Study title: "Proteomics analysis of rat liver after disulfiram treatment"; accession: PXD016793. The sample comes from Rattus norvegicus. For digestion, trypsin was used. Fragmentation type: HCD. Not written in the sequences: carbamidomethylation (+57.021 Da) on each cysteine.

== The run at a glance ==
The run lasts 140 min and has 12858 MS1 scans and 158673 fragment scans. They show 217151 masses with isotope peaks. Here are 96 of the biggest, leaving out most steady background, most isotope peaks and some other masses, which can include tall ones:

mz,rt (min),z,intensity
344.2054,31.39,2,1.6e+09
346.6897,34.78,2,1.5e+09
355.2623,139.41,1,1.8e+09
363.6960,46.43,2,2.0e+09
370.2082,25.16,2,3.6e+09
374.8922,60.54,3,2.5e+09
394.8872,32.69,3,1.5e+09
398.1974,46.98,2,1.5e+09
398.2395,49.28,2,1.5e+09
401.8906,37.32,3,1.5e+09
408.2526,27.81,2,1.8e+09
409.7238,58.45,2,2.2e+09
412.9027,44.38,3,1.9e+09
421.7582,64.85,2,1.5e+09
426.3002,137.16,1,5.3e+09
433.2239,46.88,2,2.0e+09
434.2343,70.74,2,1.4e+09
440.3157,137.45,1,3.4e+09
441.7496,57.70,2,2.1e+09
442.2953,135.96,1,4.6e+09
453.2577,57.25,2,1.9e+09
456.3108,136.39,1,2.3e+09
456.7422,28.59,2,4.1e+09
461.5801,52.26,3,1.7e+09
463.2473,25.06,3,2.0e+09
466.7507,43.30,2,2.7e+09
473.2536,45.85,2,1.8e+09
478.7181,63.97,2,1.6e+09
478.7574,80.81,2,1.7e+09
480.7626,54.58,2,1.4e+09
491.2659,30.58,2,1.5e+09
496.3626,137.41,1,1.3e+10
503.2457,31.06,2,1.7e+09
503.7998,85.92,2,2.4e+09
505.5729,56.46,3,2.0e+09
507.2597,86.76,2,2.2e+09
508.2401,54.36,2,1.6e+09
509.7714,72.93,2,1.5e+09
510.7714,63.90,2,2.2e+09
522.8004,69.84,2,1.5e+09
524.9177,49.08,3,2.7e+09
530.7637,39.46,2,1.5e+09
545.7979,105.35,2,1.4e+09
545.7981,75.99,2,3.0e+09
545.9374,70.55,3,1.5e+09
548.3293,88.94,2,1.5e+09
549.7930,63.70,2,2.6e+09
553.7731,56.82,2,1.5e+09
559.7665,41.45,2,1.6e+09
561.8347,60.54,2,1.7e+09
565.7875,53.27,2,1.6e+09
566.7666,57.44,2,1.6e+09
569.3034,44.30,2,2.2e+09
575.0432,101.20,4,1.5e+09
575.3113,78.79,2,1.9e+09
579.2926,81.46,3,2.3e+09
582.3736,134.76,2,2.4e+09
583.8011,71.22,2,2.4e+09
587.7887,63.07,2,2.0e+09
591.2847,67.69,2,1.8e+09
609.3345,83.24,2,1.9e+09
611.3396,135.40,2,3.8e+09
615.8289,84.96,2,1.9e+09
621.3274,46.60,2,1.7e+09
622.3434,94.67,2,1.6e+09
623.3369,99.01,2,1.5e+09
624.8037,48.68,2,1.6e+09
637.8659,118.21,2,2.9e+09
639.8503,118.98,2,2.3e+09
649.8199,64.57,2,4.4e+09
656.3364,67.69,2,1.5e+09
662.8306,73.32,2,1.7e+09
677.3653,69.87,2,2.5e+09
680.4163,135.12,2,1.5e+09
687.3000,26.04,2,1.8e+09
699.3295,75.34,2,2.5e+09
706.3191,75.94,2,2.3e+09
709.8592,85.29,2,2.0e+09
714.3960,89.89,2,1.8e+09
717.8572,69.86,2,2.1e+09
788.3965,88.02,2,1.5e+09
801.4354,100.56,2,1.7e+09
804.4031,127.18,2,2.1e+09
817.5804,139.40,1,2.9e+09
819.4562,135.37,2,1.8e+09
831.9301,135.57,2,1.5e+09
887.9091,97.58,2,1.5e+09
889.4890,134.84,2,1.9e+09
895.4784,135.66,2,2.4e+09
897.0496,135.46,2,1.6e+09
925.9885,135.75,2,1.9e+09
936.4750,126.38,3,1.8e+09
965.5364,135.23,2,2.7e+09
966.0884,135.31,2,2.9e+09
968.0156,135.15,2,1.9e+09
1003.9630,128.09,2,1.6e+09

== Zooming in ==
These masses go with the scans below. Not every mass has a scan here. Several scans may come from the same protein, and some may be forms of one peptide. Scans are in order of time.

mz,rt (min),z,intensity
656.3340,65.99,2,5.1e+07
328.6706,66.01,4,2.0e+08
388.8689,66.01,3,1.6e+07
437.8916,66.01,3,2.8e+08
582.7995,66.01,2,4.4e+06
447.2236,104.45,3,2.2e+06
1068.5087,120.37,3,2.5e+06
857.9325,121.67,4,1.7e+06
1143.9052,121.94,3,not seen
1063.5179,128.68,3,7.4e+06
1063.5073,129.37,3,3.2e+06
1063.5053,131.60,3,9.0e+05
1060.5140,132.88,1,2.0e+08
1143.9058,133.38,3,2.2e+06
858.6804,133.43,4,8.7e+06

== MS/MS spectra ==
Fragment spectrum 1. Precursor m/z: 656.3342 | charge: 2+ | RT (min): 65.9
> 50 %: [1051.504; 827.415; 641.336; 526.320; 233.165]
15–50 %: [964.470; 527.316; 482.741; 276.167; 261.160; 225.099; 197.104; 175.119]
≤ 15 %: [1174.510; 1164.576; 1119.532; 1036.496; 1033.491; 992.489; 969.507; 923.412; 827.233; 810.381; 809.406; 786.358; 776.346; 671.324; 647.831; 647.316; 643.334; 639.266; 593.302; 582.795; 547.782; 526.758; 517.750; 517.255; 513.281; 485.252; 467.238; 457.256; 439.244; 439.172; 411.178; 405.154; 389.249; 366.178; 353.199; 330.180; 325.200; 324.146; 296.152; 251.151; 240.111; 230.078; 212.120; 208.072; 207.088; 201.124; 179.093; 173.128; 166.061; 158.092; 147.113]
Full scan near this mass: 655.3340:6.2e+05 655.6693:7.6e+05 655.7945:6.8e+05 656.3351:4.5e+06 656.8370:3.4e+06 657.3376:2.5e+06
Fragment ions: y1 +R at 175.119, y2 +T at 276.167, y3 +I at 389.249, y5 +DH at 641.336, y6 +W at 827.415, y7 +H at 964.470, y7^2 at 482.741, y8 +S at 1051.504, y9 +L at 1164.576, y9^2 at 582.795, b2 +FL at 261.160, b4 +SH at 485.252, b5 +W at 671.324, b6 +D at 786.358, b7 +H at 923.412, b8 +I at 1036.496, y1-NH3 at 158.092, y6-H2O at 809.406, y6-NH3 at 810.381, y8-H2O at 1033.491, y8-H2O^2 at 517.255, y8-NH3^2 at 517.750, b3-H2O at 330.180, b4-H2O at 467.238, b9-H2O at 1119.532, a2 at 233.165, a4 at 457.256, a5 at 643.334, internal-LS-CO at 173.128, internal-SH-CO at 197.104, internal-LS at 201.124, internal-SH-H2O at 207.088, internal-SH at 225.099, internal-HI at 251.151, internal-HW-CO at 296.152, internal-HW at 324.146, internal-DHI at 366.178, internal-SHW at 411.178, internal-HWD at 439.172
Candidates:
  FLSHWDHITR, 99%

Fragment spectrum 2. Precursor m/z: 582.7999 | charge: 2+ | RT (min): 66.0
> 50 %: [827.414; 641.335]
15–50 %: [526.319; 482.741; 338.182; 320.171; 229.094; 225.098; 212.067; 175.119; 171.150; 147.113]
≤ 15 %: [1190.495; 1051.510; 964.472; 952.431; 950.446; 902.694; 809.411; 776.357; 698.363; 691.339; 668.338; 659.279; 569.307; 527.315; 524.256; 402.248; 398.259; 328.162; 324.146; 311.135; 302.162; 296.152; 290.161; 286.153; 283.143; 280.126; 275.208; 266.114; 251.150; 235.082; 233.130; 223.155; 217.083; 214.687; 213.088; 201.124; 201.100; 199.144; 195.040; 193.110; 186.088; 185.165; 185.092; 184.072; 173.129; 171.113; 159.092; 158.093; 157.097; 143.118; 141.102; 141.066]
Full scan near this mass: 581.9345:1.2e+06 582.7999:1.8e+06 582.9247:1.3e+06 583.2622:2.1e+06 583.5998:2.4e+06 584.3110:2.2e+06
Against scan 1, the neutral mass is about 147.07 Da lighter. The two peak together, so the shorter may have broken off the longer in the ion source. Shared peaks include scan 1's y1, y5, y6, y7, y7^2 and y8. Shifted by that mass: that scan's b4 to 338.182 (b3 here), b5 to 524.256 (b4 here), b7 to 776.357 (b6 here).
Fragment ions: y1 +R at 175.119, y4 +HIT at 526.319, y5 +D at 641.335, y6 +W at 827.414, y7 +H at 964.472, y7^2 at 482.741, y8 +S at 1051.510, b2 +LS at 201.124, b3 +H at 338.182, b4 +W at 524.256, b6 +DH at 776.357, y1-NH3 at 158.093, y6-H2O at 809.411, b3-H2O at 320.171, a2 at 173.129, internal-HI-CO at 223.155, internal-SH at 225.098, internal-HI at 251.150, internal-HW-CO at 296.152, internal-HW at 324.146, immonium W at 159.092
Candidates:
  LSHWDHITR, 99%

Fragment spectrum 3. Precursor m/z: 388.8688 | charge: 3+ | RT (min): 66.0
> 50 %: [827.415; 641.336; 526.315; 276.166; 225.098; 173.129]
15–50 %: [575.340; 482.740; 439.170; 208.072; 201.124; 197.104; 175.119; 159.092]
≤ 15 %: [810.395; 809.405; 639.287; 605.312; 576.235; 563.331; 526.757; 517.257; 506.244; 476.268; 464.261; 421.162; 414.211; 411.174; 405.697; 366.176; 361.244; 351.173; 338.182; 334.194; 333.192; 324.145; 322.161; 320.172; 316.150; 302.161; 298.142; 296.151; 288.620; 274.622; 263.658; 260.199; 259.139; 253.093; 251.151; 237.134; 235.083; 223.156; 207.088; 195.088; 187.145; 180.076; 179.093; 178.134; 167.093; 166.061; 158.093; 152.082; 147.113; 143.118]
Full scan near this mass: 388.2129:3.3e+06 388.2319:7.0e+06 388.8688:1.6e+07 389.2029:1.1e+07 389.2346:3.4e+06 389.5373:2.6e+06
The same neutral mass as scan 2, at another charge and at about the same time. Recurring here: that scan's b2, b3, y1, y5, y6 and y7^2.
Fragment ions: y1 +R at 175.119, y2 +T at 276.166, y4^2 +HI at 263.658, y5 +D at 641.336, y6 +W at 827.415, y6^2 at 414.211, y7^2 +H at 482.740, y7^3 at 322.161, y8^3 +S at 351.173, b2 +LS at 201.124, b3 +H at 338.182, b5 +WD at 639.287, y1-NH3 at 158.093, y2-NH3 at 259.139, y6-H2O at 809.405, y6-NH3 at 810.395, y6-NH3^2 at 405.697, y8-H2O^2 at 517.257, b3-H2O at 320.172, a2 at 173.129, internal-SH-CO at 197.104, internal-SH-H2O at 207.088, internal-HI-CO at 223.156, internal-SH at 225.098, internal-HI at 251.151, internal-DH at 253.093, internal-HW-CO at 296.151, internal-HW at 324.145, internal-DHI at 366.176, internal-SHW at 411.174, internal-HWD at 439.170, internal-HWDH at 576.235, immonium W at 159.092
Candidates:
  LSHWDHITR, 99%

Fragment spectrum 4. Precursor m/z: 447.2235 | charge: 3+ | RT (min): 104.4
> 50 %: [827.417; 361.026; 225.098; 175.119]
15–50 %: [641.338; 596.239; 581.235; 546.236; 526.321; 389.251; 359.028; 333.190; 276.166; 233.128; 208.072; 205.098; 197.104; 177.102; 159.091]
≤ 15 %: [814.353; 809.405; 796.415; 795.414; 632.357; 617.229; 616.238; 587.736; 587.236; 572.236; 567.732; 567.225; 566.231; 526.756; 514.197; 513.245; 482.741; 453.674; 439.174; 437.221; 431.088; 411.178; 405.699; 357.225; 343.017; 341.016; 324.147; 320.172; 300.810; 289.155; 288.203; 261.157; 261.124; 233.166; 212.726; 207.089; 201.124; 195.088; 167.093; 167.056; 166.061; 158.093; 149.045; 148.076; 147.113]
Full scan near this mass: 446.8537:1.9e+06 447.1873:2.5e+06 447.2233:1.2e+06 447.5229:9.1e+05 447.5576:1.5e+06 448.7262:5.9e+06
Relative to scan 1, this peptide measures about 27.99 Da heavier. Shared peaks include scan 1's y1, y2, y3, y5, y6 and y7^2. Shifted by that mass: that scan's b2 to 289.155, b4 to 513.245, b6 to 814.353.
Fragment ions: y1 +R at 175.119, y2 +T at 276.166, y3 +I at 389.251, y5 +DH at 641.338, y6 +W at 827.417, y7^2 +H at 482.741, b2 +[Formyl]-FL at 289.155, b4 +SH at 513.245, b6 +WD at 814.353, y1-NH3 at 158.093, y6-H2O at 809.405, y6-NH3^2 at 405.699, a1 at 148.076, a2 at 261.157, internal-SHW at 411.178, internal-HWD at 439.174, immonium W at 159.091
Candidates:
  [Formyl]-FLSHWDHITR, 70%
  FLS[Formyl]HWDHITR, 15%
  something unlisted, 15%

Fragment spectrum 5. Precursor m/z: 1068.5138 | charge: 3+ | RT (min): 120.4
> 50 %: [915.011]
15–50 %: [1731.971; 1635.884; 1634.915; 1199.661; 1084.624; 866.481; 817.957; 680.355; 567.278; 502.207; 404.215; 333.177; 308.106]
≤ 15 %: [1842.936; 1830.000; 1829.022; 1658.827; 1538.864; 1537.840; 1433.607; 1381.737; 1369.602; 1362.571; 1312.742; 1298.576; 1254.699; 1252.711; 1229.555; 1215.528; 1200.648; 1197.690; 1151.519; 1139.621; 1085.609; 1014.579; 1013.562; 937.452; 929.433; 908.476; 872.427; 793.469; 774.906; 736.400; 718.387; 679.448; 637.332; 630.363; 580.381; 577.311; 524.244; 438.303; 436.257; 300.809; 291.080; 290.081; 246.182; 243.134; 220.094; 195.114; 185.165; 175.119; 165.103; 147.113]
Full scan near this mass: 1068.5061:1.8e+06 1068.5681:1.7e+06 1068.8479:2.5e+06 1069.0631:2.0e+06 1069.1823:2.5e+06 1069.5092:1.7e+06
Fragment ions: y1 +K at 147.113, y3 +GE at 333.177, y4 +A at 404.215, y5 +Y at 567.278, y6 +I at 680.355, y8 +DI at 908.476, y10 +M[Oxidation]C at 1215.528, y11 +M[Oxidation] at 1362.571, y12 +A at 1433.607, b4 at 438.303, b6 +AA at 580.381, b7 +V at 679.448, b10 +NGY at 1013.562, b11 +A at 1084.624, b12 +L at 1197.690, b13 +G at 1254.699, y11-CH4SO at 1298.576, y12-CH4SO at 1369.602
Candidates:
  KPVIAAVNGYALGGGCELAM[Oxidation]M[Oxidation]CDIIYAGEK, 99%
Probable co-eluting peptide: FCPPPPQIPNAQVIETTVK (2+, m/z 1068.56): y2 at 246.182, b2 at 308.106, b4 at 502.207, b8 at 937.452, y11 at 1199.661, y12 at 1312.742, y15 at 1634.915, y16 at 1731.971, y17 at 1829.022

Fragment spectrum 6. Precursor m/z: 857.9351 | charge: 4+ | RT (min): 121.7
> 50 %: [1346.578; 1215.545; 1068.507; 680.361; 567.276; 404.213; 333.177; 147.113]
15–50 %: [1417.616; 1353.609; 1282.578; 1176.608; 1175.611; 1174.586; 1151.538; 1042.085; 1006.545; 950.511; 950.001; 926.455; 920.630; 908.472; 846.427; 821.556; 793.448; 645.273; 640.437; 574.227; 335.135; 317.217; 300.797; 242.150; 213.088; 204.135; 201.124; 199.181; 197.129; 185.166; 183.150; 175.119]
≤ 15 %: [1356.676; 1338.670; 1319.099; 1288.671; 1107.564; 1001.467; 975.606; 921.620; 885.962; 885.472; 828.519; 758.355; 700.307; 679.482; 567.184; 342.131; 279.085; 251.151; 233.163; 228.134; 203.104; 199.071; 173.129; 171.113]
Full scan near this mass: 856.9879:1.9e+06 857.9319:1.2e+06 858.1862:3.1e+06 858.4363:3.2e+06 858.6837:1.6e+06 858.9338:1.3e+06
Relative to scan 5, this peptide measures about 225.19 Da heavier. The peaks in common include scan 5's y1, y3, y4, y5, y6, y8 and y10.
Fragment ions: y1 +K at 147.113, y3 +GE at 333.177, y4 +A at 404.213, y5 +Y at 567.276, y6 +I at 680.361, y7 +I at 793.448, y8 +D at 908.472, y9 +C at 1068.507, y10 +M[Oxidation] at 1215.545, y11 +M at 1346.578, y12 +A at 1417.616, b6 at 679.482, b8 +AA at 821.556, b9 +V at 920.630, b19^2 at 950.001, b20^2 +L at 1006.545, b21^2 +A at 1042.085, y10-CH4SO at 1151.538, y11-CH4SO at 1282.578, y12-CH4SO at 1353.609, y12-H2O^2 at 700.307, internal-AV at 171.113, internal-PV at 197.129, internal-LGG at 228.134, internal-AAV at 242.150, internal-MM[Oxidation] at 279.085, internal-NGY at 335.135
Candidates:
  IKKPVIAAVNGYALGGGCELAMM[Oxidation]CDIIYAGEK, 90%

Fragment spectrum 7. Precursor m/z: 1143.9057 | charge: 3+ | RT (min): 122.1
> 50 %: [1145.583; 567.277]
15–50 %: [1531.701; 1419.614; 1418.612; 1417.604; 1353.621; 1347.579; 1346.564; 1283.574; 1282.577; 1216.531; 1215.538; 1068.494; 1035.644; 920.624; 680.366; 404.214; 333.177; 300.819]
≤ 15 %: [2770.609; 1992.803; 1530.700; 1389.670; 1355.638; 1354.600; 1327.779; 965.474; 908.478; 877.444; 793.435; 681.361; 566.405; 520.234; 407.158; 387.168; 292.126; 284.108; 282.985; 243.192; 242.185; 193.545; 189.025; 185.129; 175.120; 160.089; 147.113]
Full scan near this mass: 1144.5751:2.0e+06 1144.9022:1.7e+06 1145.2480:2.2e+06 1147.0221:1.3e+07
Against scan 6, this peptide measures about 0.98 Da heavier. The peaks in common include scan 6's y5, y6, y7, y8, y9, y10, y11 and y12.
Fragment ions: y1 +K at 147.113, y3 +GE at 333.177, y4 +A at 404.214, y5 +Y at 567.277, y6 +I at 680.366, y7 +I at 793.435, y8 +D at 908.478, y9 +C at 1068.494, y10 +M[Oxidation] at 1215.538, y11 +M at 1346.564, y12 +A at 1417.604, y13 +L at 1530.700, b2 +IK at 242.185, b5 +KPV at 566.405, b9 at 920.624, b10 +N[Deamidated] at 1035.644, y11-CH4SO at 1282.577, y12-CH4SO at 1353.621, internal-N[Deamidated]GYA at 407.158, y11-CH4SO isotope at 1283.574, y12 isotope at 1418.612, y12 2nd isotope at 1419.614, y13 isotope at 1531.701
Candidates:
  IKKPVIAAVN[Deamidated]GYALGGGCELAMM[Oxidation]CDIIYAGEK, 80%
  IKKPVIAAVNGYALGGGCELAMM[Oxidation]CDIIYAGEK as its M+1 isotope, 5%

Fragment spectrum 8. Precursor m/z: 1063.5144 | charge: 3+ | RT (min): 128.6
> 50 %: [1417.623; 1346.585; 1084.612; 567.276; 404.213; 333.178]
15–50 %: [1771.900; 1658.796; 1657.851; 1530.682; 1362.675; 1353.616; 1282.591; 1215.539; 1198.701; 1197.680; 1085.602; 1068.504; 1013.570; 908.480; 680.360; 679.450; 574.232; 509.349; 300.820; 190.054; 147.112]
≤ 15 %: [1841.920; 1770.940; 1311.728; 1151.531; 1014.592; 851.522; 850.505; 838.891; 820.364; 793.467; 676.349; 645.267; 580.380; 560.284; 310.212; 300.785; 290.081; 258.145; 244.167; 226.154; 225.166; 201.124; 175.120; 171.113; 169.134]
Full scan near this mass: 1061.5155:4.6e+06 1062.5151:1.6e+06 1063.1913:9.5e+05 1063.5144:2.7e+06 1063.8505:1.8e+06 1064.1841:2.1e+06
Fragment ions: y1 +K at 147.112, y3 +GE at 333.178, y4 +A at 404.213, y5 +Y at 567.276, y6 +I at 680.360, y8 +DI at 908.480, y9 +C at 1068.504, y10 +M[Oxidation] at 1215.539, y11 +M at 1346.585, y12 +A at 1417.623, y13 +L at 1530.682, b2 +KP at 226.154, b5 +VIA at 509.349, b6 +A at 580.380, b7 +V at 679.450, b9 +NG at 850.505, b10 +Y at 1013.570, b11 +A at 1084.612, b12 +L at 1197.680, b14 +GG at 1311.728, b17 +GCE at 1657.851, b18 +L at 1770.940, y2-H2O at 258.145, y10-CH4SO at 1151.531, y12-CH4SO at 1353.616, internal-AV at 171.113, internal-CE at 290.081, internal-PVI at 310.212
Candidates:
  KPVIAAVNGYALGGGCELAMM[Oxidation]CDIIYAGEK as its M+1 isotope, 98%

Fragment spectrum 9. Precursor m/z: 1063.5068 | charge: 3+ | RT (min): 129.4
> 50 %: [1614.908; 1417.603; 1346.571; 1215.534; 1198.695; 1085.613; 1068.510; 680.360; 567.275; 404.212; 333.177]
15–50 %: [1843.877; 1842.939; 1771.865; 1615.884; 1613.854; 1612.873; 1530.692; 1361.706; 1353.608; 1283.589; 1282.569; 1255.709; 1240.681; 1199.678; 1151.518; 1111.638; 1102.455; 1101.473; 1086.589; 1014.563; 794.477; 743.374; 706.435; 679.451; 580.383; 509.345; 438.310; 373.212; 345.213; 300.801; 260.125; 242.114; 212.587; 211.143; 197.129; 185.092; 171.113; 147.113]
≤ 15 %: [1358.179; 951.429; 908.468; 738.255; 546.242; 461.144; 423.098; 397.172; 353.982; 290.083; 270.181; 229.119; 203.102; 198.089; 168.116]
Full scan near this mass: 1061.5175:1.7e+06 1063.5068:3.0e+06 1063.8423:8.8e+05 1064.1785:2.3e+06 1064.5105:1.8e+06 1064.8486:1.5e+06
Against scan 5, this peptide measures about 15.02 Da lighter. Shared peaks include scan 5's b7, y1, y3, y4, y5, y6, y8 and y10.
Fragment ions: y1 +K at 147.113, y3 +GE at 333.177, y4 +A at 404.212, y5 +Y at 567.275, y6 +I at 680.360, y8 +DI at 908.468, y9 +C at 1068.510, y10 +M[Oxidation] at 1215.534, y11 +M at 1346.571, y12 +A at 1417.603, y13 +L at 1530.692, b4 at 438.310, b5 +A at 509.345, b6 +A at 580.383, b7 +V at 679.451, b8 +N[Deamidated] at 794.477, b10 +GY at 1014.563, b11 +A at 1085.613, b12 +L at 1198.695, b13 +G at 1255.709, b19 at 1842.939, b4-NH3^2 at 211.143, internal-AV at 171.113, internal-PV at 197.129, internal-DI at 229.119, internal-CE at 290.083, internal-M[Oxidation]CD at 423.098
Candidates:
  KPVIAAVN[Deamidated]GYALGGGCELAMM[Oxidation]CDIIYAGEK, 98%

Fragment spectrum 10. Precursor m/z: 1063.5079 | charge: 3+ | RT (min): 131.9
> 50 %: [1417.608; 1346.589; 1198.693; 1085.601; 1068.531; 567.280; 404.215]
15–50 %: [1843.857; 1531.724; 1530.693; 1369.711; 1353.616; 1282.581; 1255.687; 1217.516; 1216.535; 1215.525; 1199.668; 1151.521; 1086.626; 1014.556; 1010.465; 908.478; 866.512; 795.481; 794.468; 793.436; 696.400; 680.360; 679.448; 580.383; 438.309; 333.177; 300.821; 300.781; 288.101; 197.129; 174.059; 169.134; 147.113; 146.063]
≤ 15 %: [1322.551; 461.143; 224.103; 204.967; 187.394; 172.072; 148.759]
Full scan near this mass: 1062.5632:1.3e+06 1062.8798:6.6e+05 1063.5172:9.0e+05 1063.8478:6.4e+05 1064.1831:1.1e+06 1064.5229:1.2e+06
Same precursor as scan 9, but 3 min later. Recurring here: scan 9's y4, y5, y6, y8, y10, y11, y12 and y13.
Fragment ions: y1 +K at 147.113, y3 +GE at 333.177, y4 +A at 404.215, y5 +Y at 567.280, y6 +I at 680.360, y7 +I at 793.436, y8 +D at 908.478, y10 +M[Oxidation]C at 1215.525, y11 +M at 1346.589, y12 +A at 1417.608, y13 +L at 1530.693, b4 at 438.309, b6 +AA at 580.383, b7 +V at 679.448, b8 +N[Deamidated] at 794.468, b10 +GY at 1014.556, b11 +A at 1085.601, b12 +L at 1198.693, b13 +G at 1255.687, y11-CH4SO at 1282.581, y12-CH4SO at 1353.616, internal-PV-CO at 169.134, internal-GGG at 172.072, internal-PV at 197.129, y10 isotope at 1216.535
Candidates:
  KPVIAAVN[Deamidated]GYALGGGCELAMM[Oxidation]CDIIYAGEK, 95%

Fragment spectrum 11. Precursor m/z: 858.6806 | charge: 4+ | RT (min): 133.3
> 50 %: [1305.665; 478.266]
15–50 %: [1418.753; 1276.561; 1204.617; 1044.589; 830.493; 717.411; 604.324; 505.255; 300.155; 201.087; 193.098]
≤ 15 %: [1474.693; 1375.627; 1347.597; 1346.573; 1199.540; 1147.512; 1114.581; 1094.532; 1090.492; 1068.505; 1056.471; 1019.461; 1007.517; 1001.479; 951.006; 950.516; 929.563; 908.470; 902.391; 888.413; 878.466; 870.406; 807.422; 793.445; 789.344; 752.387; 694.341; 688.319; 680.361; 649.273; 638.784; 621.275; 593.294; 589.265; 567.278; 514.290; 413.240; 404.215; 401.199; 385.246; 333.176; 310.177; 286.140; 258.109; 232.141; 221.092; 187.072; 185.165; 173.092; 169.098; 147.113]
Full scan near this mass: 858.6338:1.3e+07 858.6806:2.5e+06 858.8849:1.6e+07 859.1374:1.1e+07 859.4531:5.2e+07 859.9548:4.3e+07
Fragment ions: y1 +K at 147.113, y3 +GE at 333.176, y4 +A at 404.215, y5 +Y at 567.278, y6 +I at 680.361, y7 +I at 793.445, y8 +D at 908.470, y9 +C at 1068.505, y10 +M at 1199.540, y11 +M[Oxidation] at 1346.573, b19^2 at 950.516
Candidates:
  IKKPVIAAVN[Deamidated]GYALGGGCELAM[Oxidation]MCDIIYAGEK as its M+2 isotope, 90%

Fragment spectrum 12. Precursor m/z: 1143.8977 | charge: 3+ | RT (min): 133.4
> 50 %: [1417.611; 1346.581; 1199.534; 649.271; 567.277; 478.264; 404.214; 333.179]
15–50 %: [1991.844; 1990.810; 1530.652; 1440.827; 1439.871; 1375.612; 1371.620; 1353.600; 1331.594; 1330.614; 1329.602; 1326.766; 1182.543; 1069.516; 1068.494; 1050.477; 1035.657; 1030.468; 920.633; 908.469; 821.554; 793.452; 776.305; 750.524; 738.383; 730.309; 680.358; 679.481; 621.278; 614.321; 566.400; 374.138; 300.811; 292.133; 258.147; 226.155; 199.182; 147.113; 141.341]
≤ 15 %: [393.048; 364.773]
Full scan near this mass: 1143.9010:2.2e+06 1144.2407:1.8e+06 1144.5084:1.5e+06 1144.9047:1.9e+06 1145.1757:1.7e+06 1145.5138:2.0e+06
Against scan 6, the neutral mass is about 0.96 Da heavier. Shared peaks include scan 6's y4, y5, y6, y7, y8, y9, y11 and y12.
Fragment ions: y1 +K at 147.113, y3 +GE at 333.179, y4 +A at 404.214, y5 +Y at 567.277, y6 +I at 680.358, y7 +I at 793.452, y8 +D at 908.469, y9 +C at 1068.494, y10 +M at 1199.534, y11 +M[Oxidation] at 1346.581, y12 +A at 1417.611, y18 at 1990.810, b5 at 566.400, b6 +I at 679.481, b7 +A at 750.524, b8 +A at 821.554, b9 +V at 920.633, b10 +N[Deamidated] at 1035.657, b13 +GYA at 1326.766, b14 +L at 1439.871, y2-H2O at 258.147, y9-H2O at 1050.477, y25-H2O^2 at 1331.594, internal-KP at 226.155
Candidates:
  IKKPVIAAVN[Deamidated]GYALGGGCELAM[Oxidation]MCDIIYAGEK, 85%
  IKKPVIAAVN[Deamidated]GYALGGGCELAMM[Oxidation]CDIIYAGEK, 10%

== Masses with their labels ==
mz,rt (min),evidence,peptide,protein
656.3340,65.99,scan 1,FLSHWDHITR,Echs1
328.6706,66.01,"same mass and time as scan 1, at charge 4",FLSHWDHITR,Echs1
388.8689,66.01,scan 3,LSHWDHITR,Echs1
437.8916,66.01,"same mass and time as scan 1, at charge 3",FLSHWDHITR,Echs1
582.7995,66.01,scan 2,LSHWDHITR,Echs1
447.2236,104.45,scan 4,[Formyl]-FLSHWDHITR (site uncertain),Echs1
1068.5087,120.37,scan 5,KPVIAAVNGYALGGGCELAM[Oxidation]M[Oxidation]CDIIYAGEK,Echs1
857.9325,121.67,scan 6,IKKPVIAAVNGYALGGGCELAMM[Oxidation]CDIIYAGEK,Echs1
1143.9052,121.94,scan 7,IKKPVIAAVN[Deamidated]GYALGGGCELAMM[Oxidation]CDIIYAGEK (uncertain),Echs1
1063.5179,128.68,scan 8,KPVIAAVNGYALGGGCELAMM[Oxidation]CDIIYAGEK as its M+1 isotope,Echs1
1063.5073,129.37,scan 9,KPVIAAVN[Deamidated]GYALGGGCELAMM[Oxidation]CDIIYAGEK,Echs1
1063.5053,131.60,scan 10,KPVIAAVN[Deamidated]GYALGGGCELAMM[Oxidation]CDIIYAGEK,Echs1
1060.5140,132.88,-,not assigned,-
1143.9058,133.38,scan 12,IKKPVIAAVN[Deamidated]GYALGGGCELAM[Oxidation]MCDIIYAGEK (site uncertain),Echs1
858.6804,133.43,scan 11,IKKPVIAAVN[Deamidated]GYALGGGCELAM[Oxidation]MCDIIYAGEK as its M+2 isotope,Echs1

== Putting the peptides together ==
- Scans 1, 2, 3, 4, 5, 6, 7, 8, 9, 10, 11 and 12: 4 peptides of Enoyl-CoA hydratase, mitochondrial (Echs1, P14604). These scans cover residues 116-157 of its 290 residues.